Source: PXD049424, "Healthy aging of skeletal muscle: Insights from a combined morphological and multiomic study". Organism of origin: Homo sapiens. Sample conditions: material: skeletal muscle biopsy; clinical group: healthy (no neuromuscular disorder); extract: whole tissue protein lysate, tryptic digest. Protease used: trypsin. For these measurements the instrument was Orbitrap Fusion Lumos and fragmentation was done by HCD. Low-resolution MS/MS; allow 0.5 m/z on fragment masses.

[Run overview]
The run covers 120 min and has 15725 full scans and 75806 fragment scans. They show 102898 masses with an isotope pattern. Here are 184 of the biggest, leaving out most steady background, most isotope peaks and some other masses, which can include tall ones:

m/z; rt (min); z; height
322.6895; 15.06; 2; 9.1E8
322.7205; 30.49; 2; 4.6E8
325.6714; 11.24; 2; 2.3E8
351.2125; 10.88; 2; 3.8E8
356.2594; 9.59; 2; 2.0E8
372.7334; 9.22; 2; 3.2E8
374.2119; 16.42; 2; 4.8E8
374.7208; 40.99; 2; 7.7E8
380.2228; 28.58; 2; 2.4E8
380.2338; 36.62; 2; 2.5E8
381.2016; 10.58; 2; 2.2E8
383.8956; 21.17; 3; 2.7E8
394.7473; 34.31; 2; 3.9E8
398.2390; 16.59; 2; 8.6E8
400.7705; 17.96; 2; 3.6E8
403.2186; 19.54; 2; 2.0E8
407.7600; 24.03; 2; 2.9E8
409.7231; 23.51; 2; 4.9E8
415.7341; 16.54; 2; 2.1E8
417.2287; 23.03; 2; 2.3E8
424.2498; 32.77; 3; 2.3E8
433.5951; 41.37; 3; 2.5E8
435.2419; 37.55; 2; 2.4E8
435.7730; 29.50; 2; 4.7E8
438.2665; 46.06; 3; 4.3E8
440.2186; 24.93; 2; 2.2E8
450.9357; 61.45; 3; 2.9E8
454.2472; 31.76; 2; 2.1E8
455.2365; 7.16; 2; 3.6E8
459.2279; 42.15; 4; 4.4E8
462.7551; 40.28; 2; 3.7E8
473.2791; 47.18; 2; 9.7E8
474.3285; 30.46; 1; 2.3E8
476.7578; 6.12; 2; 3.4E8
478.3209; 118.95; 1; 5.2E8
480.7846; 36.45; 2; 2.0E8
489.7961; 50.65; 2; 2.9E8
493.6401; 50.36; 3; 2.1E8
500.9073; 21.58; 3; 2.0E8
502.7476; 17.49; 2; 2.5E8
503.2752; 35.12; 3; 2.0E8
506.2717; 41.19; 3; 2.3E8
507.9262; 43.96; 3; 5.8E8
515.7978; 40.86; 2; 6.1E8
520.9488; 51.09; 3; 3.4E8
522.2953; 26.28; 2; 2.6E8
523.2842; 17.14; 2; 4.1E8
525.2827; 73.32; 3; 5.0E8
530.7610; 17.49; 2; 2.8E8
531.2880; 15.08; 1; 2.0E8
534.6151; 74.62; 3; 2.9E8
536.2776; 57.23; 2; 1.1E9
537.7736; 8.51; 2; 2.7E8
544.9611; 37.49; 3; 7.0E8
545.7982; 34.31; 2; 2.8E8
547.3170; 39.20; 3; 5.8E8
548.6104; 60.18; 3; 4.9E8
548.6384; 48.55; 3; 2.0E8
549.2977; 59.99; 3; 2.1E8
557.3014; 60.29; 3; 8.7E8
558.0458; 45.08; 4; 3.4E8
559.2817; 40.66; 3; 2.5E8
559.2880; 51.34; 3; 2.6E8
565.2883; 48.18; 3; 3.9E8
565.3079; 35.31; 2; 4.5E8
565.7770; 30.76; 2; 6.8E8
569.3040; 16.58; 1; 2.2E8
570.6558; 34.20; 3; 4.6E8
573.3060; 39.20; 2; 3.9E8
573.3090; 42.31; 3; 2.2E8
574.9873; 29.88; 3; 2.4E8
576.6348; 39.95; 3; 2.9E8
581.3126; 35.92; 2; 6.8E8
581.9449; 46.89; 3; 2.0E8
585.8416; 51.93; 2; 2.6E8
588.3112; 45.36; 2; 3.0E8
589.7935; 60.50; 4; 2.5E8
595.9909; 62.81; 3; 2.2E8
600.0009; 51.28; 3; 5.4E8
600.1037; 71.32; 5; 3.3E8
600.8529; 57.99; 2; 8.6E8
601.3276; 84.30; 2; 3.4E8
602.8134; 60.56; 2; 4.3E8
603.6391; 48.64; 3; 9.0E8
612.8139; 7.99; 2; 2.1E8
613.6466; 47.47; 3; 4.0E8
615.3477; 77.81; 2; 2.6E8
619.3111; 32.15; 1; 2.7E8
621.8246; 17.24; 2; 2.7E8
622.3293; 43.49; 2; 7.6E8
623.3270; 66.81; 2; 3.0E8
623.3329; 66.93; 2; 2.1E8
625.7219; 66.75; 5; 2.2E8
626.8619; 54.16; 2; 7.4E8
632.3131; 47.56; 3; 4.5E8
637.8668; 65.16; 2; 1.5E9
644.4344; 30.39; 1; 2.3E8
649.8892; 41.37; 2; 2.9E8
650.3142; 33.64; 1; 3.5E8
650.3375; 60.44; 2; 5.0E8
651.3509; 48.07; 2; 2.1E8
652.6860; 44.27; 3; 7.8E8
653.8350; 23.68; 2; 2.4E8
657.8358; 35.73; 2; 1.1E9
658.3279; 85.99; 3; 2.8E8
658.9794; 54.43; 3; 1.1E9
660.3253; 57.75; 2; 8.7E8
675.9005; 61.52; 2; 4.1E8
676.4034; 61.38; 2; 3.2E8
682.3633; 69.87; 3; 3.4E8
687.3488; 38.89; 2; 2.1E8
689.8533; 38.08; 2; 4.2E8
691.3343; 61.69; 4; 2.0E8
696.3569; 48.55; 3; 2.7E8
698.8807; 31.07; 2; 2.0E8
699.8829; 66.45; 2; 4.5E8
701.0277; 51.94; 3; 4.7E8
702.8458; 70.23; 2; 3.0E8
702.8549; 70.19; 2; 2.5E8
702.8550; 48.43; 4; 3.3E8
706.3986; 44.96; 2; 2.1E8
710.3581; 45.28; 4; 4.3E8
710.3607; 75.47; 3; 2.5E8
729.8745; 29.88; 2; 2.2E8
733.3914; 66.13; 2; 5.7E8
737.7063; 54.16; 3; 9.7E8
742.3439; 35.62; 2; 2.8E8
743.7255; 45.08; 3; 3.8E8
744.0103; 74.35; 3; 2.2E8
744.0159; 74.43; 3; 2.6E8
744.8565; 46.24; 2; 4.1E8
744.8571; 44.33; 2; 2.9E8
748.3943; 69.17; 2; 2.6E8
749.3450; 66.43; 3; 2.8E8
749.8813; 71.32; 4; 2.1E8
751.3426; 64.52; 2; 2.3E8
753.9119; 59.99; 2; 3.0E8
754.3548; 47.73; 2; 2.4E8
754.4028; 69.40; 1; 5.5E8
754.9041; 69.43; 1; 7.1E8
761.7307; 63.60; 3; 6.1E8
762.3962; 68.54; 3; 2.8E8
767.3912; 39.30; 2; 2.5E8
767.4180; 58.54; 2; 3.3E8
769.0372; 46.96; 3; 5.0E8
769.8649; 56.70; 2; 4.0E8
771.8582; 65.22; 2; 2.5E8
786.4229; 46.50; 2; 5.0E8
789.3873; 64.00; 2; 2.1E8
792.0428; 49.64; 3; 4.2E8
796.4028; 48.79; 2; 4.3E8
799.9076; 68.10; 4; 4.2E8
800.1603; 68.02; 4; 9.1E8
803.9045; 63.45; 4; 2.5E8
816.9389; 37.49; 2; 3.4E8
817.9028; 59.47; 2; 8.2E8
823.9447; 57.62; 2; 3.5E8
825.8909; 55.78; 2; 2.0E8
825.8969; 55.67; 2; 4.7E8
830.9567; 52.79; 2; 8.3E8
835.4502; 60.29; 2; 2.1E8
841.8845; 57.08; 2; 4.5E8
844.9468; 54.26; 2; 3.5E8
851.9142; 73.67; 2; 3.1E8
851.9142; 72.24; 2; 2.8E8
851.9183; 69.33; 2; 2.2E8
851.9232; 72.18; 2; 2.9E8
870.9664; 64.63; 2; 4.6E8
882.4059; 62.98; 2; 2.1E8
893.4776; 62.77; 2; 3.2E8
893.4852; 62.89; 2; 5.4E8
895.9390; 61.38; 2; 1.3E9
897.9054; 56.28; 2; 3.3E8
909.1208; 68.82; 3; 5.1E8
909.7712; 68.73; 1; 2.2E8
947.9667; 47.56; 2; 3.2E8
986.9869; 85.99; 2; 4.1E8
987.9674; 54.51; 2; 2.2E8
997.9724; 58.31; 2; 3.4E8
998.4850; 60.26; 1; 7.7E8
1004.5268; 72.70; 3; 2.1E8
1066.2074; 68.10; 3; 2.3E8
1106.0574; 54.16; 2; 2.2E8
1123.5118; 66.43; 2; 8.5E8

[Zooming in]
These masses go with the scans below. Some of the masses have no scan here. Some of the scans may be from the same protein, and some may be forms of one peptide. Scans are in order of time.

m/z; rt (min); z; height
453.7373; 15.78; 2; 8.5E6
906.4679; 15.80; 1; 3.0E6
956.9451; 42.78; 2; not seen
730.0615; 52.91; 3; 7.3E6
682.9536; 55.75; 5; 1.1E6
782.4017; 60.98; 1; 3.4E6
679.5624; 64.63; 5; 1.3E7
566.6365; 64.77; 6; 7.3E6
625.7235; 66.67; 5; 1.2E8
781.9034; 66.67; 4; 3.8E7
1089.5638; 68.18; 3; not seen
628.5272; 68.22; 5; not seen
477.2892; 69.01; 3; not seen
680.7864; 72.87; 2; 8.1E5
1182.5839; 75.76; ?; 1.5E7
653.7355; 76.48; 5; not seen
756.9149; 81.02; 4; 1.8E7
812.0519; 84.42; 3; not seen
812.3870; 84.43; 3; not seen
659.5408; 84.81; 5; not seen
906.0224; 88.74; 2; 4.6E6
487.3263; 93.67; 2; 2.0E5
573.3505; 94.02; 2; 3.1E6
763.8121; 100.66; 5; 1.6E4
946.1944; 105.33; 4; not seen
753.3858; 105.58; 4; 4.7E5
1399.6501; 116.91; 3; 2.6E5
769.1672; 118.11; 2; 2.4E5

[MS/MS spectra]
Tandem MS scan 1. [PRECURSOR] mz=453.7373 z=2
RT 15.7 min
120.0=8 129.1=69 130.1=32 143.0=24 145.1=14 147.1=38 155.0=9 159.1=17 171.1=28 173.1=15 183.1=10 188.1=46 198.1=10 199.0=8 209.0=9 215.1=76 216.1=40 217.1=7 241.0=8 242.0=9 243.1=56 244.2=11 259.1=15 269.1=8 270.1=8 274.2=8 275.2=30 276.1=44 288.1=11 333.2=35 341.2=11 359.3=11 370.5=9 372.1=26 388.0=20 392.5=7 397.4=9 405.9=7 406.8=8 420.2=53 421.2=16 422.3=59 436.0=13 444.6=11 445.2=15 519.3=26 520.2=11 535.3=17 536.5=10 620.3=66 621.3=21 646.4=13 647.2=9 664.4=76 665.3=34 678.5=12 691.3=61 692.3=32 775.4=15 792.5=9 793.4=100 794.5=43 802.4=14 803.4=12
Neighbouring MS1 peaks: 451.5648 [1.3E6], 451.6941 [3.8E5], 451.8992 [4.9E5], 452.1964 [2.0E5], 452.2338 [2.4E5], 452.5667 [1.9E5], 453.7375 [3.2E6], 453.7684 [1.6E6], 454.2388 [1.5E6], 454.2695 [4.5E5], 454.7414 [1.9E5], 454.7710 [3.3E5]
Peak identities: y1-H2O+ at 129.1, y1+ at 147.1, immonium W at 159.1, a2+ at 188.1, b2-H2O+ at 198.1, a3+ at 259.1, b3-H2O+ at 269.1, b3-NH3+ at 270.1, y2+ at 333.2, y3+ at 420.2, y3+ 13C at 421.2, prec-H2O++ at 444.6, y4+ at 519.3, y4+ 13C at 520.2, y5+ at 620.3, y5+ 13C at 621.3, y6+ at 691.3, y6+ 13C at 692.3, y7+ at 792.5
Candidate: NTATVSWK, probable

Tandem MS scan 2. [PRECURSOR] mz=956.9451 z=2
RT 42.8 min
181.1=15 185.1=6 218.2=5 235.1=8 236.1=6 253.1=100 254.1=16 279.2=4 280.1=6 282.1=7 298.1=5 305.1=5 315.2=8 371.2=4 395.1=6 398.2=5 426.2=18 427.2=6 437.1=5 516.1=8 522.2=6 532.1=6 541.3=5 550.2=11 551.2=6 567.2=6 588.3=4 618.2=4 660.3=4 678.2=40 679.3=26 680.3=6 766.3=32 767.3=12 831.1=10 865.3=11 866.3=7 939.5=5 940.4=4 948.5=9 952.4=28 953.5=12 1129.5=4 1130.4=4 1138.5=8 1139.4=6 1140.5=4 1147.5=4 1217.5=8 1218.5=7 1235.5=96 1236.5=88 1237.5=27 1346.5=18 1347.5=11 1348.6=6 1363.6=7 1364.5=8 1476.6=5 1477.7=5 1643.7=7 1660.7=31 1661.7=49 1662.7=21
Peak identities: y2+ at 218.2, b2-H2O+ at 235.1, b2+ at 253.1, y3+ at 305.1, b4+ at 437.1, y6+ at 516.1, a5+ at 522.2, b5-H2O+ at 532.1, b5+ at 550.2, b6-H2O+ at 660.3, b6+ at 678.2, y8+ at 766.3, y8+ 13C at 767.3, y16++ at 831.1, y9+ at 865.3, y9+ 13C at 866.3, y10+ at 952.4, y10+ 13C at 953.5, b10-H2O+ at 1129.5, y11+ at 1138.5, y11+ 13C at 1139.4, b10+ at 1147.5, y12+ at 1235.5, y12+ 13C at 1236.5, y13-NH3+ at 1346.5, y13-NH3+ 13C at 1347.5, y13+ at 1363.6, b13-NH3+ at 1477.7, y16-NH3+ at 1643.7, y16+ at 1660.7
Candidate: HDPSLQPWSVSYD(-h2o)GGSAK, favoured

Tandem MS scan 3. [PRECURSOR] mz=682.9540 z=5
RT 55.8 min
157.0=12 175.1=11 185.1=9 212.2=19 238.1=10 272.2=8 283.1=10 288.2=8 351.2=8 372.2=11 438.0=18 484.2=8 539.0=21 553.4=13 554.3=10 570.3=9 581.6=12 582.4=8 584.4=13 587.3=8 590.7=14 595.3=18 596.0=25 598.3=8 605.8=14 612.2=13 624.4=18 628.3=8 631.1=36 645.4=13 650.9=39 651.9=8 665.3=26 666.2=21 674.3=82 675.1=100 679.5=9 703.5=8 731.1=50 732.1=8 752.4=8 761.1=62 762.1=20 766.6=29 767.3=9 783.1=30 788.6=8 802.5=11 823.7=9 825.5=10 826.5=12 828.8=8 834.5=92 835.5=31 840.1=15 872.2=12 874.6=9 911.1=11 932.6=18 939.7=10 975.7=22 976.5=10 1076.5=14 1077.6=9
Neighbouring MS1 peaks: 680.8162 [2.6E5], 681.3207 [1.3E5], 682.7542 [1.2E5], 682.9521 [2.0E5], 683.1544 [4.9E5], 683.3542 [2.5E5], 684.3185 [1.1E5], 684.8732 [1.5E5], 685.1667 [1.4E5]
Peak identities: y1-H2O+ at 157.0, y1+ at 175.1, y2+ at 288.2, y9++ at 539.0, y4+ at 553.4, b12-H2O++ at 587.3, b6+ at 598.3, y5+ at 624.4, y17+++ or y11++ at 631.1, b19+++ at 650.9, y12++ at 674.3, prec-H2O^5 at 679.5, b14++ at 703.5, y13++ at 731.1, b15++ or y6+ at 761.1, y14++ at 766.6, b16-H2O++ at 825.5, b16++ at 834.5, y7+ at 874.6, y9+ at 1076.5, y9+ 13C at 1077.6
Candidate: KVADALTNAVAHVDDM(ox)PN(deam)ALSALSDLHAHKLR, uncertain; alternatively KVADALTNAVAHVDDM(ox)PNALSALSDLHAHKLR isolated at M+1, outside chance; alternatively KVADALTNAVAHVDDMP(ox)N(deam)ALSALSDLHAHKLR, outside chance; alternatively KVADALTN(deam)AVAHVDDM(ox)PNALSALSDLHAHKLR, outside chance

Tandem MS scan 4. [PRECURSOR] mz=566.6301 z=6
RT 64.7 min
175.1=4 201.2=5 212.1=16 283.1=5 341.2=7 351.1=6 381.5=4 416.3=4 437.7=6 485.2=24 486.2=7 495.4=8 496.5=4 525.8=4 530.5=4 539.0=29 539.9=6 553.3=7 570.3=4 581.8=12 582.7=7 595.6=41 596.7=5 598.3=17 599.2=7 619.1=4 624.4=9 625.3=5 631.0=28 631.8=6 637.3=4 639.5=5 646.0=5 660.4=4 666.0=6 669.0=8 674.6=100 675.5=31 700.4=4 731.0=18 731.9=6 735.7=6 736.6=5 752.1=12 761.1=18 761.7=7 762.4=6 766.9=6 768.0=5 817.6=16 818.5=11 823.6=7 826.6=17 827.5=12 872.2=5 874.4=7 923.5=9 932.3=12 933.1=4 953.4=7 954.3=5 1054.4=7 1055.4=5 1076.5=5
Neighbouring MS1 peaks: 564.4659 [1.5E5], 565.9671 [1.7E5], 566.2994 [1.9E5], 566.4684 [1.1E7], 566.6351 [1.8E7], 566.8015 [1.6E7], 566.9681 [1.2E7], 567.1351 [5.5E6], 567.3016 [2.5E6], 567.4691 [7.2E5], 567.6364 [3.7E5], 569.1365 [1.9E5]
Peak identities: y1+ at 175.1, y3+ at 416.3, b5+ at 485.2, b5+ 13C at 486.2, y9++ at 539.0, y4+ at 553.3, y10++ at 595.6, b6+ at 598.3, b6+ 13C at 599.2, y5+ at 624.4, y11++ at 631.0, y12++ at 674.6, y13++ at 731.0, b15-H2O++ at 752.1, b15++ at 761.1, b16-H2O++ at 817.6, b16++ at 826.6, y7+ at 874.4, b18-H2O++ at 923.5, b18++ at 932.3, y9+ at 1076.5
Candidate: KVADALTNAVAHVDDMPN(deam)ALSALSDLHAHKLR, outside chance; alternatively KVADALTN(deam)AVAHVDDMPNALSALSDLHAHKLR, outside chance; alternatively KVADALTNAVAHVDDMPNALSALSDLHAHKLR isolated at M+1, outside chance

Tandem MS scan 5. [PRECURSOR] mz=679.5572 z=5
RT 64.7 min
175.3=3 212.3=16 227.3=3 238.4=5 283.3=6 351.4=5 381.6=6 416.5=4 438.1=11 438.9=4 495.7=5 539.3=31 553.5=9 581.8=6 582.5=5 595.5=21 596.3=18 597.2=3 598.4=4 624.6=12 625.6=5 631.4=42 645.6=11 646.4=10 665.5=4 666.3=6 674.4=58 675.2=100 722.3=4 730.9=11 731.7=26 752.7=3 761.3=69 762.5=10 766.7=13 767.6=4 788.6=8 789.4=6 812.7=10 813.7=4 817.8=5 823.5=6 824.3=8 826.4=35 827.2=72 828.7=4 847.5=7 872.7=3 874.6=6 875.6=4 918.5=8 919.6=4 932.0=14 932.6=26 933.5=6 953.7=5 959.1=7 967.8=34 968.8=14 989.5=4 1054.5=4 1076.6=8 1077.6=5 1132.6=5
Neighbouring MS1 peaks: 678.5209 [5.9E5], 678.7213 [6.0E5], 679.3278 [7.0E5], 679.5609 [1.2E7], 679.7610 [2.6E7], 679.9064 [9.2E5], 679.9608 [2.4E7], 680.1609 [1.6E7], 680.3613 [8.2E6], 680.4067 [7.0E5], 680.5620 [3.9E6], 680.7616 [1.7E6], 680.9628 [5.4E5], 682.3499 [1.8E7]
Peak identities: y1+ at 175.3, y3+ at 416.5, y7++ at 438.1, y9++ at 539.3, y4+ at 553.5, y10++ at 595.5, b6+ at 598.4, y5+ at 624.6, y5+ 13C at 625.6, y11++ at 631.4, b19+++ at 645.6, b13++ at 646.4, y12++ at 674.4, y13++ at 730.9, y6+ or b15++ at 761.3, y14++ at 766.7, b16++ at 826.4, y7+ at 874.6, b18++ at 932.0, b19++ at 967.8, y8+ at 989.5, b11+ at 1054.5, y9+ at 1076.6, y9+ 13C at 1077.6
Candidate: KVADALTNAVAHVDDMPNALSALSDLHAHKLR, secure

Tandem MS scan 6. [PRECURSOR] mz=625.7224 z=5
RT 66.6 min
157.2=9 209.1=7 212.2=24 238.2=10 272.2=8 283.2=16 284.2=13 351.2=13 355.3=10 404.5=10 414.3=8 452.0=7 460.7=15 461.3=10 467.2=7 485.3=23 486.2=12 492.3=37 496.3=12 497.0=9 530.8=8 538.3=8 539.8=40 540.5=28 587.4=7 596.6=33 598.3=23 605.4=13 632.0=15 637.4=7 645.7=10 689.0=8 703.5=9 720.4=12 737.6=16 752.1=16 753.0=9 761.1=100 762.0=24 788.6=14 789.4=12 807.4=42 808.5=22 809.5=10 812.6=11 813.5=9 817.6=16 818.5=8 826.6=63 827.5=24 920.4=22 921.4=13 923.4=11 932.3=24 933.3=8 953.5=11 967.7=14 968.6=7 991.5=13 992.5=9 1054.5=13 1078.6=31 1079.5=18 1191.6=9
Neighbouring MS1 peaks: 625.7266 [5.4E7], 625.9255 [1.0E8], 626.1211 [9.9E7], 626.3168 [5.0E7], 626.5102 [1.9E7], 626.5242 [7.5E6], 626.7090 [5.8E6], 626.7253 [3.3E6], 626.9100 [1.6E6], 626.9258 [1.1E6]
Relative to scan 5, the neutral mass is about 269.17 Da lighter. The peaks in common include scan 5's b6+, b11+, b16++ and b18++. Shifted by that mass: that scan's y4+ to 284.2 (y2+ here), y5+ to 355.3 (y3+ here), y7+ to 605.4 (y5+ here), y8+ to 720.4 (y6+ here), y9+ to 807.4 (y7+ here).
Peak identities: y2+ at 284.2, y3+ at 355.3, b4+ at 414.3, y8++ at 460.7, b5-H2O+ at 467.2, b5+ at 485.3, y4+ at 492.3, y9++ at 496.3, y10-H2O++ at 530.8, y10++ at 539.8, b12++ or y11++ at 596.6, b6+ at 598.3, y5+ at 605.4, y12++ at 632.0, y13++ at 689.0, b14++ at 703.5, y6+ at 720.4, y14++ at 737.6, b15-H2O++ at 752.1, b15++ at 761.1, y7+ at 807.4, y7+ 13C at 808.5, b16-H2O++ at 817.6, b16++ at 826.6, y8+ at 920.4, y8+ 13C at 921.4, b18++ at 932.3, y18++ or b19++ at 967.7, y9+ at 991.5, y9+ 13C at 992.5, b11+ at 1054.5, y10+ at 1078.6, y10+ 13C at 1079.5, y11+ or b12+ at 1191.6
Candidate: KVADALTNAVAHVDDMPNALSALSDLHAHK, secure

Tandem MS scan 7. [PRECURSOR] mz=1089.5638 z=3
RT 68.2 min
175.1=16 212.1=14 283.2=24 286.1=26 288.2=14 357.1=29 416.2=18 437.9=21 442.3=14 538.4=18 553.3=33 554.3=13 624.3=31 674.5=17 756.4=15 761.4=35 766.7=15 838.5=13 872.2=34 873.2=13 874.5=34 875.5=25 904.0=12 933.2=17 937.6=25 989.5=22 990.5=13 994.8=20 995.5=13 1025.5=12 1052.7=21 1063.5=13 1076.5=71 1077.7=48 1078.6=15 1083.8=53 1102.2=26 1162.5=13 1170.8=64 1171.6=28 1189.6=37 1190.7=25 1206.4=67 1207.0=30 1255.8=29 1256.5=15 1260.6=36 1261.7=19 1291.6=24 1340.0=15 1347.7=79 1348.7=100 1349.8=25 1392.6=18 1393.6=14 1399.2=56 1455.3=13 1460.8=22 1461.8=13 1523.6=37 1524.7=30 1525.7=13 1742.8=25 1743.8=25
Peak identities: y1+ at 175.1, b3+ at 286.1, y2+ at 288.2, b4+ at 357.1, y3+ at 416.2, y7++ at 437.9, y4+ at 553.3, y4+ 13C at 554.3, y5+ at 624.3, y12++ at 674.5, b8+ at 756.4, y6+ at 761.4, y14++ at 766.7, b9-NH3+ at 838.5, y16++ at 872.2, y7+ at 874.5, y17++ at 937.6, y8+ at 989.5, y8+ 13C at 990.5, y19++ at 1052.7, b11+ at 1063.5, y9+ at 1076.5, y9+ 13C at 1077.7, y20++ at 1102.2, b12+ at 1162.5, y21++ at 1170.8, y10+ at 1189.6, y10+ 13C at 1190.7, y22++ at 1206.4, y23++ at 1255.8, y11+ at 1260.6, y11+ 13C at 1261.7, y24++ at 1291.6, y12+ at 1347.7, b14+ at 1392.6, b14+ 13C at 1393.6, y26++ at 1399.2, y27++ at 1455.3, y13+ at 1460.8, y13+ 13C at 1461.8, b15+ at 1523.6, b15+ 13C at 1524.7, y16+ at 1742.8, y16+ 13C at 1743.8
Candidate: VADALTNAVAHVDDMPNALSALSDLHAHKLR isolated at M+1, uncertain; alternatively VADALTNAVAHVDDMPN(deam)ALSALSDLHAHKLR, outside chance
Either deamidation, or the instrument picked a heavier isotope.

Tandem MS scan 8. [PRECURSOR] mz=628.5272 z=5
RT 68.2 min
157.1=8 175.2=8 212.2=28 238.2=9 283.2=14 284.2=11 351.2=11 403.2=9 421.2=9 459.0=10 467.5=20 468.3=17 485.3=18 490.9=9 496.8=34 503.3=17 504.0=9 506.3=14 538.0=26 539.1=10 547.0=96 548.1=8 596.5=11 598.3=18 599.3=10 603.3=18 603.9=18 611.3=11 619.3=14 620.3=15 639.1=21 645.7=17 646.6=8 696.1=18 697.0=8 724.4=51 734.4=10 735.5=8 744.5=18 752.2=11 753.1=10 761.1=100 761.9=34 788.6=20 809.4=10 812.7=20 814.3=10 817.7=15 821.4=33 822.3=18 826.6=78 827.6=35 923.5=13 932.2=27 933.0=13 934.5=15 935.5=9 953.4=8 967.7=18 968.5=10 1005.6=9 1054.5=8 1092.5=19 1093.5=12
Peak identities: none
Candidate: no peptide assigned

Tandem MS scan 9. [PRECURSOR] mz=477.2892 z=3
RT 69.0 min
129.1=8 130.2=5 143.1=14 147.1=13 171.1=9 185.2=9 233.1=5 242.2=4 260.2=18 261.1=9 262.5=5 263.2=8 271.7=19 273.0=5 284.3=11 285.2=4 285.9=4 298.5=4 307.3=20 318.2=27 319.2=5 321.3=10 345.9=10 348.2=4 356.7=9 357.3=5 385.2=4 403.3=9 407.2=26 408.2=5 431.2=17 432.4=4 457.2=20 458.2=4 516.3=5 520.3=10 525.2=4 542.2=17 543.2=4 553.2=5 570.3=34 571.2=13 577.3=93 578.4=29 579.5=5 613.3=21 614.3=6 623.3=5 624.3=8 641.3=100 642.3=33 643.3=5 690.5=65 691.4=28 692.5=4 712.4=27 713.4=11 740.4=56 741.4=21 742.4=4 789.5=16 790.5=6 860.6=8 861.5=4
Peak identities: y1-H2O+ at 129.1, b2++ at 143.1, y1+ at 147.1, y2-H2O+ at 242.2, y2+ at 260.2, b6++ at 321.3, y6++ at 345.9, y3+ at 407.2, y3+ 13C at 408.2, y8++ at 431.2, b4+ at 457.2, b4+ 13C at 458.2, y4+ at 520.3, a5+ at 542.2, b5-NH3+ at 553.2, b5+ at 570.3, b5+ 13C at 571.2, y5+ at 577.3, y5+ 13C at 578.4, b6-H2O+ at 623.3, b6-NH3+ at 624.3, b6+ at 641.3, b6+ 13C at 642.3, y6+ at 690.5, y6+ 13C at 691.4, b7+ at 740.4, b7+ 13C at 741.4, y7+ at 789.5, y7+ 13C at 790.5, y8+ at 860.6, y8+ 13C at 861.5
Candidate: QRDGIAVIGIFLK, secure

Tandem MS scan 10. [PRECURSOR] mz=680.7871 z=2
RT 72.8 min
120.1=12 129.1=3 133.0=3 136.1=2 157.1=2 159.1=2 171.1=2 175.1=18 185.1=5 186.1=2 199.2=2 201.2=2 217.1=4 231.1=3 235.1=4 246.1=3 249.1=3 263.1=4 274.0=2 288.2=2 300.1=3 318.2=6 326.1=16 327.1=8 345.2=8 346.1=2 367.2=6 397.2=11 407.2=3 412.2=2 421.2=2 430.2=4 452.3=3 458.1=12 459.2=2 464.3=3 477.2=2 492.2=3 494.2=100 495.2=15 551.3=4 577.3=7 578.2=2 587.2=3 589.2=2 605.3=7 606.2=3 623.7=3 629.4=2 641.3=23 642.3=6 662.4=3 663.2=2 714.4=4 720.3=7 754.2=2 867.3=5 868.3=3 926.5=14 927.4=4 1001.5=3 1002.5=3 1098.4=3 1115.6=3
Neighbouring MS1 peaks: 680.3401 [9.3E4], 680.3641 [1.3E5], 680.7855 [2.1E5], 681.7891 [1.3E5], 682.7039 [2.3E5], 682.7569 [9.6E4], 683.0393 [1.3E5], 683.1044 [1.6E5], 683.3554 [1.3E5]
Peak identities: y1-H2O+ at 157.1, y1+ at 175.1, a2+ at 235.1, b2+ at 263.1, y2+ at 326.1, y3+ at 397.2, y7++ at 458.1, y4-NH3+ at 477.2, y4+ at 494.2, y4+ 13C at 495.2, b5-H2O+ at 589.2, y5+ at 641.3, y5+ 13C at 642.3, b6+ at 720.3, b7+ at 867.3, b7+ 13C at 868.3, y8+ at 1001.5, y9+ at 1098.4
Candidate: FDPSC(cam)LFPAC(triox)R, probable

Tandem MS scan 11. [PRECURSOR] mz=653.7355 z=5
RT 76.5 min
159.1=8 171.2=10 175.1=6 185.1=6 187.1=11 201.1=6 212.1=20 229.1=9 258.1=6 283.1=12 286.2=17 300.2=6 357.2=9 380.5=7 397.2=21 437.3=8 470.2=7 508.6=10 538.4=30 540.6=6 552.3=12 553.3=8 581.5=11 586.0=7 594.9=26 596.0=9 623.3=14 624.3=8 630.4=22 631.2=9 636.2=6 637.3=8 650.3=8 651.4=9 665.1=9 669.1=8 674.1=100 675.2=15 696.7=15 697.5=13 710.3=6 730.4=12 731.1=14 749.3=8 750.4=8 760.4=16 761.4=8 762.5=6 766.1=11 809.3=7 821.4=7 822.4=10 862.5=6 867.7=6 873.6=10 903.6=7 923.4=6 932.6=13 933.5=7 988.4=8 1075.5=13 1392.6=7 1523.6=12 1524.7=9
Peak identities: b2+ at 171.2, y1+ at 175.1, a3+ at 258.1, b3+ at 286.2, b4+ at 357.2, b5+ at 470.2, b7-NH3+ at 651.4, y18+++ at 669.1, y12++ at 674.1, y13++ at 731.1, b9-NH3+ at 821.4, b17++ at 867.7, y26+++ at 932.6
Candidate: VADALTN(-nh3)AVAHVDDM(ox)PNALSALSDLHAHKLR, outside chance; alternatively VADALTNAVAHVDDM(ox)PN(-nh3)ALSALSDLHAHKLR, outside chance; alternatively VADALTNAVAHVDDMP(ox)N(-nh3)ALSALSDLHAHKLR, outside chance
The site of the modification is ambiguous.

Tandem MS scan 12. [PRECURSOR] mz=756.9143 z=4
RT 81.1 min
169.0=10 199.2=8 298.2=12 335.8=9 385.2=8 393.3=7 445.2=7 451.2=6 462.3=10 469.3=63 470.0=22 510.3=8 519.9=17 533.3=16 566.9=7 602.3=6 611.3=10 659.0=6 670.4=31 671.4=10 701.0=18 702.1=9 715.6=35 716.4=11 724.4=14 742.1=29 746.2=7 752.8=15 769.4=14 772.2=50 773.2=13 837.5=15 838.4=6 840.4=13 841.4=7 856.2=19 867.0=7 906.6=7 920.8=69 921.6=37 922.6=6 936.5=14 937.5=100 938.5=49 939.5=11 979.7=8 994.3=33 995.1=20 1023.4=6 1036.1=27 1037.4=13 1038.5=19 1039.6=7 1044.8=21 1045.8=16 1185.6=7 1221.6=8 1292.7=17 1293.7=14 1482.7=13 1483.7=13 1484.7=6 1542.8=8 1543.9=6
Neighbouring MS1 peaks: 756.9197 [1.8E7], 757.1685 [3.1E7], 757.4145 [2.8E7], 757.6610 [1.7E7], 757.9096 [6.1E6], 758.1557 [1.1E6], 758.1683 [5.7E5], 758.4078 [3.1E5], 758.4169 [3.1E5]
Peak identities: a2+ at 199.2, y6++ at 335.8, y7++ at 385.2, y4-NH3+ at 445.2, b4+ at 451.2, y4+ at 462.3, y5+ at 533.3, b5+ at 611.3, y6+ at 670.4, y6+ 13C at 671.4, b13++ at 715.6, b6+ at 724.4, y14++ at 742.1, y7+ at 769.4, b14++ at 772.2, b7+ at 837.5, b7+ 13C at 838.4, y8+ at 840.4, y8+ 13C at 841.4, b16++ at 856.2, y16++ at 867.0, b17++ at 920.8, b8+ at 936.5, y9+ at 937.5, y9+ 13C at 938.5, b18++ at 994.3, y10+ at 1038.5, y10+ 13C at 1039.6, b19++ at 1044.8, y11+ at 1185.6, b11+ at 1221.6, b12+ at 1292.7, b12+ 13C at 1293.7, y14+ at 1482.7, y14+ 13C at 1483.7, b14+ at 1542.8, b14+ 13C at 1543.9
Candidate: LLSHC(cam)LLVTLAAHLPAEFTPAVHASLDK, secure

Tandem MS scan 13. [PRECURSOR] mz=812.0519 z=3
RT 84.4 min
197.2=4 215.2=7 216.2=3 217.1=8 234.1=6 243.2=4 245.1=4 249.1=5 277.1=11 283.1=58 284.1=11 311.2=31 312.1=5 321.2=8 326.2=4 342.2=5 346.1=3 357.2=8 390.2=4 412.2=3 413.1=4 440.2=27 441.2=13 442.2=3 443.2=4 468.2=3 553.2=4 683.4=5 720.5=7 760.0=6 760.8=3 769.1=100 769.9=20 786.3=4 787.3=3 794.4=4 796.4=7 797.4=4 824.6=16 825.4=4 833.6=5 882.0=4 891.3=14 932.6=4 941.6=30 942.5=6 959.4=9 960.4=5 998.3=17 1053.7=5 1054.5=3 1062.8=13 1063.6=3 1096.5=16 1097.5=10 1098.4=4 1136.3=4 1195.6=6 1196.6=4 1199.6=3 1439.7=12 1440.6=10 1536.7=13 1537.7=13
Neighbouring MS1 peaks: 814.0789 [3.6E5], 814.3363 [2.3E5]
Peak identities: y2-NH3+ at 217.1, y2+ at 234.1, b4++ at 277.1, a2+ at 283.1, b2+ at 311.2, y3+ at 321.2, y6++ at 342.2, a3+ at 412.2, b3+ at 440.2, y4+ at 468.2, b4+ at 553.2, y6+ at 683.4, y12++ at 720.5, y13++ at 769.1, y7+ at 796.4, y7+ 13C at 797.4, y14-H2O++ at 824.6, y14++ at 833.6, y15++ at 891.3, y16++ at 941.6, y8+ at 959.4, y8+ 13C at 960.4, y17++ at 998.3, y18++ at 1062.8, y9+ at 1096.5, y9+ 13C at 1097.5, y10+ at 1195.6, y10+ 13C at 1196.6, y12+ at 1439.7, y12+ 13C at 1440.6, y13+ at 1536.7, y13+ 13C at 1537.7
Candidate: YFEITDEPPFVHYLNTFSSK, probable

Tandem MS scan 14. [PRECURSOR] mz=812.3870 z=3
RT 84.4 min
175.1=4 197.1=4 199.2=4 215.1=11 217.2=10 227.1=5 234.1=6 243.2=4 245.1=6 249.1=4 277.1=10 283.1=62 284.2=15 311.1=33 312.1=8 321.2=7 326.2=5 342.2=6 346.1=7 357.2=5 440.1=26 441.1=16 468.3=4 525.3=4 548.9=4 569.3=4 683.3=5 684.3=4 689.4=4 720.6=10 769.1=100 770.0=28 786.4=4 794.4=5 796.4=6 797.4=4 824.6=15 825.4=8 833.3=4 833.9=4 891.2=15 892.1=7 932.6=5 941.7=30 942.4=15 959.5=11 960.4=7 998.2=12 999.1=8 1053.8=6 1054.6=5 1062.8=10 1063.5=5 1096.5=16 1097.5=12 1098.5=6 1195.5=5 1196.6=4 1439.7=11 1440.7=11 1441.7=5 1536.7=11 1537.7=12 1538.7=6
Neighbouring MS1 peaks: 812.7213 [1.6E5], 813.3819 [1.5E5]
Peak identities: none
Candidate: unknown

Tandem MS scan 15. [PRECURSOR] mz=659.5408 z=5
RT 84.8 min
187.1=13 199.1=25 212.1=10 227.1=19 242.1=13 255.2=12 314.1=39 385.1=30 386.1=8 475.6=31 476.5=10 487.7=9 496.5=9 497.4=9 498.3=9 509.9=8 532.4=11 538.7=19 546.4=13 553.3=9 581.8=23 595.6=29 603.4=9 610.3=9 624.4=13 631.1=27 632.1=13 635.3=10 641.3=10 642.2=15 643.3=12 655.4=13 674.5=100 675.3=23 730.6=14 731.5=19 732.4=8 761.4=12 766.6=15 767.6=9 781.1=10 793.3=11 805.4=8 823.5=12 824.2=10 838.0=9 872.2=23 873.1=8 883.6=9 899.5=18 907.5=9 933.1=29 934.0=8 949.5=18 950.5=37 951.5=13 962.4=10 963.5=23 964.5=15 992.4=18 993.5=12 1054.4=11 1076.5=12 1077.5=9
Compared with scan 5, the neutral mass is about 100.08 Da lighter. The peaks in common include that scan's y4+, y5+, y9+ and y12++.
Peak identities: b2+ at 199.1, b3+ at 314.1, b4+ at 385.1, b4+ 13C at 386.1, b11++ at 546.4, y4+ at 553.3, y5+ at 624.4, y12++ at 674.5, y6+ at 761.4, y15++ at 823.5, y16++ at 872.2, b9+ at 883.6, y9+ at 1076.5, y9+ 13C at 1077.5
Candidate: (fo)-VADALTNAVAHVDDMPNALSALSDLHAHKLR, probable

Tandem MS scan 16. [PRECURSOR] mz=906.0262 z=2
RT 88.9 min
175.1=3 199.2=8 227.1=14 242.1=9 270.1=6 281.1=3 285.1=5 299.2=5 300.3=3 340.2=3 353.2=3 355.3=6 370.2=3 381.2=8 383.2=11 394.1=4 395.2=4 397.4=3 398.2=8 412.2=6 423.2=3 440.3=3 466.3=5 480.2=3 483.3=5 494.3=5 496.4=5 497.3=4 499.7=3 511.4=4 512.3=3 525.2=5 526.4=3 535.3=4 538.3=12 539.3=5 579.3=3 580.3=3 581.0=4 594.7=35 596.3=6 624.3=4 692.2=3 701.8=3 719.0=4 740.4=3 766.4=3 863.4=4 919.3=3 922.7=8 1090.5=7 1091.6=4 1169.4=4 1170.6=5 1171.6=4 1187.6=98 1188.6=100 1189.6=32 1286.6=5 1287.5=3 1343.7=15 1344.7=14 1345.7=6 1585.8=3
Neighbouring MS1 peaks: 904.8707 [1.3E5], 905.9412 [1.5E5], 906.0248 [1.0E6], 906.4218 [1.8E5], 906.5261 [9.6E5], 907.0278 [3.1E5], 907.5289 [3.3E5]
Peak identities: y1+ at 175.1, a2+ at 199.2, b2+ at 227.1, y2-H2O+ at 270.1, b3+ at 340.2, a4+ at 440.3, b5+ at 525.2, y4+ at 538.3, y4+ 13C at 539.3, y10++ at 594.7, a6+ at 596.3, b6+ at 624.3, y6+ at 766.4, y9+ at 1090.5, y9+ 13C at 1091.6, y10-NH3+ at 1170.6, y10-NH3+ 13C at 1171.6, y10+ at 1187.6, y11+ at 1286.6, y11+ 13C at 1287.5, y12+ at 1343.7, y12+ 13C at 1344.7
Candidate: LLLQGVPPNIIDSYLR, secure

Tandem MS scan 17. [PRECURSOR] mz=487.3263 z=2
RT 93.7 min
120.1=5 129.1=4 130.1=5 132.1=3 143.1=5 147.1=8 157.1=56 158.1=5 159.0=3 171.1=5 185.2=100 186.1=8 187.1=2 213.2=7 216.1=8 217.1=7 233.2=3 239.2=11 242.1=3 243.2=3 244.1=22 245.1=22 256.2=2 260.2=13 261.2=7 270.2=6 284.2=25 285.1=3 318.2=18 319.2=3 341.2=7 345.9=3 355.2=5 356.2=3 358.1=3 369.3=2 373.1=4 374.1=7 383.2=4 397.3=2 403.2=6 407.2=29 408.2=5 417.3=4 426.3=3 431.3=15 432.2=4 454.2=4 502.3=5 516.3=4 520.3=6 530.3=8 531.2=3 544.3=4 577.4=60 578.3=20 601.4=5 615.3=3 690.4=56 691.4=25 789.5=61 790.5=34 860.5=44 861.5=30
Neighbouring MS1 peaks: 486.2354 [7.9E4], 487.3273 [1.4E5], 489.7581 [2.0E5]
Compared with scan 9, the neutral mass is about 456.21 Da lighter. Shared peaks include scan 9's y2+, y3+, y4+, y5+, y6+, y7+, y8+ and y8++. Moved by the same mass: that scan's b6+ to 185.2 (b2+ here), b7+ to 284.2 (b3+ here).
Peak identities: immonium F at 120.1, y1-H2O+ at 129.1, y1-NH3+ at 130.1, y1+ at 147.1, a2+ at 157.1, b2+ at 185.2, y2-H2O+ at 242.1, a3+ at 256.2, y2+ at 260.2, b3+ at 284.2, b4+ at 397.3, y3+ at 407.2, y3+ 13C at 408.2, a5+ at 426.3, y8++ at 431.3, b5+ at 454.2, y4-H2O+ at 502.3, y4+ at 520.3, y5+ at 577.4, y5+ 13C at 578.3, y6+ at 690.4, y6+ 13C at 691.4, y7+ at 789.5, y7+ 13C at 790.5, y8+ at 860.5, y8+ 13C at 861.5
Candidate: IAVIGIFLK, favoured; alternatively LAVLGIFLK, outside chance
Mass alone cannot separate the I and L versions.

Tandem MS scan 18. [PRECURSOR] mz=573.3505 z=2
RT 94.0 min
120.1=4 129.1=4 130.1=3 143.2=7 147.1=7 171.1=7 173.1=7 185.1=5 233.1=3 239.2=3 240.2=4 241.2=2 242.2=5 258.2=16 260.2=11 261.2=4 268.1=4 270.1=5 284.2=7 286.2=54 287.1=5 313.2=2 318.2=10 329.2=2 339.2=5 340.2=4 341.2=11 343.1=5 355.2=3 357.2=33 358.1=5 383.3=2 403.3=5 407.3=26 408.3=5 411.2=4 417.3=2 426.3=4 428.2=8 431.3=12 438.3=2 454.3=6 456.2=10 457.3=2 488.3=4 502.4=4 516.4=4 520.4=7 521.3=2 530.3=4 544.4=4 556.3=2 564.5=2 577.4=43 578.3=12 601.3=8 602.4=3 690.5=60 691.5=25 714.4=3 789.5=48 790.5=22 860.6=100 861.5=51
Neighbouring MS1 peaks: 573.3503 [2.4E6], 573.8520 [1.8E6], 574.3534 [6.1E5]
Peak identities: immonium F at 120.1, y1-H2O+ at 129.1, y1+ at 147.1, b2+ at 173.1, y2-H2O+ at 242.2, a3+ at 258.2, y2+ at 260.2, b3-H2O+ at 268.1, b3+ at 286.2, a4+ at 329.2, b4-H2O+ at 339.2, b4+ at 357.2, b4+ 13C at 358.1, y3+ at 407.3, y3+ 13C at 408.3, a5+ at 428.2, y8++ at 431.3, b5-H2O+ at 438.3, b5+ at 456.2, b5+ 13C at 457.3, y4-H2O+ at 502.4, y4+ at 520.4, y4+ 13C at 521.3, y5+ at 577.4, y5+ 13C at 578.3, y6+ at 690.5, y6+ 13C at 691.5, y7+ at 789.5, y7+ 13C at 790.5, y8+ at 860.6, y8+ 13C at 861.5
Candidate: DGIAVIGIFLK, uncertain; alternatively DGLAVLGIFLK, uncertain
Mass alone cannot separate the I and L versions.

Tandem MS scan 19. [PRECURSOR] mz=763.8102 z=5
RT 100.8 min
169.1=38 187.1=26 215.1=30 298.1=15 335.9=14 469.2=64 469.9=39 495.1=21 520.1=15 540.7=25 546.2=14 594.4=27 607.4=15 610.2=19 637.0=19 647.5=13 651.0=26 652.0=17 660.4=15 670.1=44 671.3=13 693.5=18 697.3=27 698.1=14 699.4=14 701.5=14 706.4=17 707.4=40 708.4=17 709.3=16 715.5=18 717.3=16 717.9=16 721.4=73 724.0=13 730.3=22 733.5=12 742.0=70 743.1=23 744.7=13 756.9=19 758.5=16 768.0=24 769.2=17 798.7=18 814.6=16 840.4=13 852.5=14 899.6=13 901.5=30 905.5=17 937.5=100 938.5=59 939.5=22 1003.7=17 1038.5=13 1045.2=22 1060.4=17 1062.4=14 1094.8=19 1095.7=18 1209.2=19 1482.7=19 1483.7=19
Relative to scan 12, the neutral mass is about 790.39 Da heavier. The peaks in common include that scan's y6+, y6++, y7+, y8+, y9+, y10+, y14+ and y14++.
Peak identities: a2+ at 187.1, b2+ at 215.1, y6++ at 335.9, y9++ at 469.2, y6+ at 670.1, y13++ at 693.5, y20+++ at 697.3, b12++ at 701.5, y21+++ at 730.3, y14++ at 742.0, y22+++ at 768.0, y7+ at 769.2, b14++ at 814.6, y8+ at 840.4, y25+++ at 901.5, y9+ at 937.5, y9+ 13C at 938.5, y10+ at 1038.5, y20++ at 1045.2, y21++ at 1094.8, y14+ at 1482.7, y14+ 13C at 1483.7
Candidate: VDPVNFKLLSHC(triox)LLVTLAAHLPAEFTPAVHASLDK, favoured

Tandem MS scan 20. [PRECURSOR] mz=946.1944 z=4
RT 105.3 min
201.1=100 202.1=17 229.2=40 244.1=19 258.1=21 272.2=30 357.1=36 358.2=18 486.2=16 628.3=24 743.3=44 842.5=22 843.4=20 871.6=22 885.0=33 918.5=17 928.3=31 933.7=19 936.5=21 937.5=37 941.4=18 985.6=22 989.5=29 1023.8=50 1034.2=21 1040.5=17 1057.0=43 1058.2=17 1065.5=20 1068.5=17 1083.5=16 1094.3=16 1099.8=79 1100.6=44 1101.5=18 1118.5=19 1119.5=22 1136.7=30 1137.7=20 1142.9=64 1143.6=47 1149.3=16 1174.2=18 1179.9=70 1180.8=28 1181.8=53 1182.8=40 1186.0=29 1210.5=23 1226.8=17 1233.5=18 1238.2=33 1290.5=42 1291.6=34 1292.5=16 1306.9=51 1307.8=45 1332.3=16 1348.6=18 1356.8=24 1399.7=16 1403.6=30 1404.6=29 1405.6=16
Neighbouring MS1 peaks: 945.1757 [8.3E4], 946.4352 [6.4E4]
Peak identities: a2+ at 201.1, b2+ at 229.2, y2+ at 272.2, b3+ at 357.1, b4+ at 486.2, y5+ at 628.3, y6+ at 743.3, y7+ at 842.5, y22+++ at 871.6, b8-NH3+ or y16-H2O++ at 941.4, y8+ at 989.5, y26+++ at 1023.8, b18++ at 1057.0, y19++ or y28+++ at 1099.8, y9+ at 1118.5, y29+++ at 1142.9, y20++ at 1181.8, y10+ at 1233.5, y21++ at 1238.2, y11+ at 1290.5, y11+ 13C at 1291.6, y22++ at 1306.9, y12+ at 1403.6, y12+ 13C at 1404.6
Candidate: DLQEEVDELVHLYGLEDDHELGDEFVDENIPR, secure

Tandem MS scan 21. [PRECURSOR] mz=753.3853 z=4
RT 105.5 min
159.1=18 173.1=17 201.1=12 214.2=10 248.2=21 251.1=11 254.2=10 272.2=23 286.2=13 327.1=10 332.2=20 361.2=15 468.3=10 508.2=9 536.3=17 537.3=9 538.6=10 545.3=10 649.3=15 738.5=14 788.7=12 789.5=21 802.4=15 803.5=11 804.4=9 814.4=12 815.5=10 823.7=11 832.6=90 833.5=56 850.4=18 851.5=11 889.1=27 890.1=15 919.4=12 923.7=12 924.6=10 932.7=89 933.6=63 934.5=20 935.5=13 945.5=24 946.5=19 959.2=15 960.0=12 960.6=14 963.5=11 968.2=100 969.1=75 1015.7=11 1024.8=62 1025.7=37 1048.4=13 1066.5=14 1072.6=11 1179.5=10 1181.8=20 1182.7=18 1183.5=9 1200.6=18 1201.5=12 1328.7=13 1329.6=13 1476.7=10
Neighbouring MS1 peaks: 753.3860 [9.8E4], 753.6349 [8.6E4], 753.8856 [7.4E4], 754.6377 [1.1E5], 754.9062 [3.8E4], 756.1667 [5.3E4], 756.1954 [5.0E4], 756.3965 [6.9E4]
Peak identities: none
Candidate: unknown

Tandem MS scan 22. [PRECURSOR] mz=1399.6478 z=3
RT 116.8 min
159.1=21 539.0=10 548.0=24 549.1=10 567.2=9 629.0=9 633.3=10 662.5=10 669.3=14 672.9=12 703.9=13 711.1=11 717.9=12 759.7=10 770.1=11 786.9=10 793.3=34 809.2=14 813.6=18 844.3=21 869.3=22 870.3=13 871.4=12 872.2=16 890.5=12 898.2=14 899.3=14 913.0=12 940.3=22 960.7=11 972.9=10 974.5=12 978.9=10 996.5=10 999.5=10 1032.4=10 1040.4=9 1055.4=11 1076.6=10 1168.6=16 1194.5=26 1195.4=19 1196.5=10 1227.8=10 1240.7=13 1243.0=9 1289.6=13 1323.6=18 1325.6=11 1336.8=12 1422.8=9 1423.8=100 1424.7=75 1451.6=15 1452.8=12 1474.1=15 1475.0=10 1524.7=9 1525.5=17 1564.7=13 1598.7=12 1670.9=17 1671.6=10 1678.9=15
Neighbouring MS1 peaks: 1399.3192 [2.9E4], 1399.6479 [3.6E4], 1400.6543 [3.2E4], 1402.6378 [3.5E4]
Peak identities: immonium W at 159.1, y12++ at 662.5, b5-H2O+ at 711.1, y11+ at 1194.5, y11+ 13C at 1195.4, y12+ at 1323.6, y25++ at 1423.8, y13+ at 1451.6, y13+ 13C at 1452.8, y27++ at 1525.5, y14+ at 1564.7, y28++ at 1598.7, y30++ at 1670.9
Candidate: DYWTYQGSFTTPPCEECIVWLLLKEPMTVSSDQMAK, probable

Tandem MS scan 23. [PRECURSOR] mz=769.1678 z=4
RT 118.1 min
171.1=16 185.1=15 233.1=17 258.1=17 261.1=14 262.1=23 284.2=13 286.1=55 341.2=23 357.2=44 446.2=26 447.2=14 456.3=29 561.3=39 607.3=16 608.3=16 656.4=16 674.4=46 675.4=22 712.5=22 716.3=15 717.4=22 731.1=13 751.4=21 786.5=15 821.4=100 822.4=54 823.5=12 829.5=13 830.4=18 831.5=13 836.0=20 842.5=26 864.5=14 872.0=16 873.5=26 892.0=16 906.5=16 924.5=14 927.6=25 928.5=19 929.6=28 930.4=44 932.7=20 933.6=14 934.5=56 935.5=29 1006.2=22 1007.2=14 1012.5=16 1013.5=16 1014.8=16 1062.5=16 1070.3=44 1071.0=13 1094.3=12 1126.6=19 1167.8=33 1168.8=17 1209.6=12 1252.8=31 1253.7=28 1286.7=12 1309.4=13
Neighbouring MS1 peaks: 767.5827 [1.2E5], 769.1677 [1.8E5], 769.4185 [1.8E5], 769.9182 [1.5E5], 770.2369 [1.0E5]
Peak identities: a3+ at 258.1, y2+ at 262.1, b3+ at 286.1, b4+ at 357.2, y4+ at 446.2, b5+ at 456.3, y5+ at 561.3, y6-H2O+ at 656.4, y6+ at 674.4, y6+ 13C at 675.4, y7+ at 821.4, y7+ 13C at 822.4, y23+++ at 873.5, b18++ at 932.7, y8+ at 934.5, y8+ 13C at 935.5, b19++ at 1006.2, y9+ at 1062.5, b20++ at 1070.3, y19++ at 1094.3, b21++ at 1126.6, y20++ at 1167.8, y10+ at 1209.6, y22++ at 1252.8, y23++ at 1309.4
Candidate: DGIAVIGIFLKIGHENGEFQIFLDALDK isolated at M+1, secure

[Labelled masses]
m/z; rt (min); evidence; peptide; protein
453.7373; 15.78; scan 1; NTATVSWK; -
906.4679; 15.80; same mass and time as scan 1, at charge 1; NTATVSWK; -
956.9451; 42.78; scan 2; HDPSLQPWSVSYD(-h2o)GGSAK (uncertain); CA3, if the peptide is right
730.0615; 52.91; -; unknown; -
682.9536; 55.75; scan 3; KVADALTNAVAHVDDM(ox)PN(deam)ALSALSDLHAHKLR (modification uncertain); HBA1 (or a close relative)
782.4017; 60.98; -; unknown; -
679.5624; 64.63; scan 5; KVADALTNAVAHVDDMPNALSALSDLHAHKLR; HBA1 (or a close relative)
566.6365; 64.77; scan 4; KVADALTNAVAHVDDMPN(deam)ALSALSDLHAHKLR (only a guess); HBA1 (or a close relative), if the peptide is right
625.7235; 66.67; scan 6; KVADALTNAVAHVDDMPNALSALSDLHAHK; HBA1 (or a close relative)
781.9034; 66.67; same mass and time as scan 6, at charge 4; KVADALTNAVAHVDDMPNALSALSDLHAHK; HBA1 (or a close relative)
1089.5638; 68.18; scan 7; VADALTNAVAHVDDMPNALSALSDLHAHKLR isolated at M+1 (uncertain); HBA1 (or a close relative), if the peptide is right
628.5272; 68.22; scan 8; unknown; -
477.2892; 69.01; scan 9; QRDGIAVIGIFLK; CA3
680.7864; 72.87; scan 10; FDPSC(cam)LFPAC(triox)R; CA3
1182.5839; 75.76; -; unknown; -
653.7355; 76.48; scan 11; VADALTN(-nh3)AVAHVDDM(ox)PNALSALSDLHAHKLR (only a guess); HBA1 (or a close relative), if the peptide is right
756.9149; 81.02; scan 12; LLSHC(cam)LLVTLAAHLPAEFTPAVHASLDK; HBA1 (or a close relative)
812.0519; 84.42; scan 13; YFEITDEPPFVHYLNTFSSK; CORO6
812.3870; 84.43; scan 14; unknown; -
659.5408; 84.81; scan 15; (fo)-VADALTNAVAHVDDMPNALSALSDLHAHKLR; HBA1 (or a close relative)
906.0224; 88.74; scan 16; LLLQGVPPNIIDSYLR; MYBPC1
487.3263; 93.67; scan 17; IAVIGIFLK (I or L uncertain); CA3 (or a close relative)
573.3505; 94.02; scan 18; DGIAVIGIFLK (I or L uncertain); CA3 (or a close relative)
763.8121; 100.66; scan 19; VDPVNFKLLSHC(triox)LLVTLAAHLPAEFTPAVHASLDK (uncertain); HBA1 (or a close relative), if the peptide is right
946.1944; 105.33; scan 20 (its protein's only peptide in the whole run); DLQEEVDELVHLYGLEDDHELGDEFVDENIPR; FSD2 (rests on one peptide)
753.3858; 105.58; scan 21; unknown; -
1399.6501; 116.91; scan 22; DYWTYQGSFTTPPCEECIVWLLLKEPMTVSSDQMAK; CA3
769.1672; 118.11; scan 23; DGIAVIGIFLKIGHENGEFQIFLDALDK isolated at M+1; CA3

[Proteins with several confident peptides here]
- Scans 3, 5, 6, 12 and 15: 4 peptides of Hemoglobin subunit alpha (HBA1, P69905). These scans cover residues 62-93 and 101-128 of its 142 residues. Scans 4, 7, 11 and 19 may belong here too.
- Scans 9, 10, 17, 18, 22 and 23: 6 peptides of Carbonic anhydrase 3 (CA3, P07451). These scans cover residues 136-165 and 178-224 of its 260 residues. 2 of the peptides could also come from a close relative. Scan 2 may belong here too.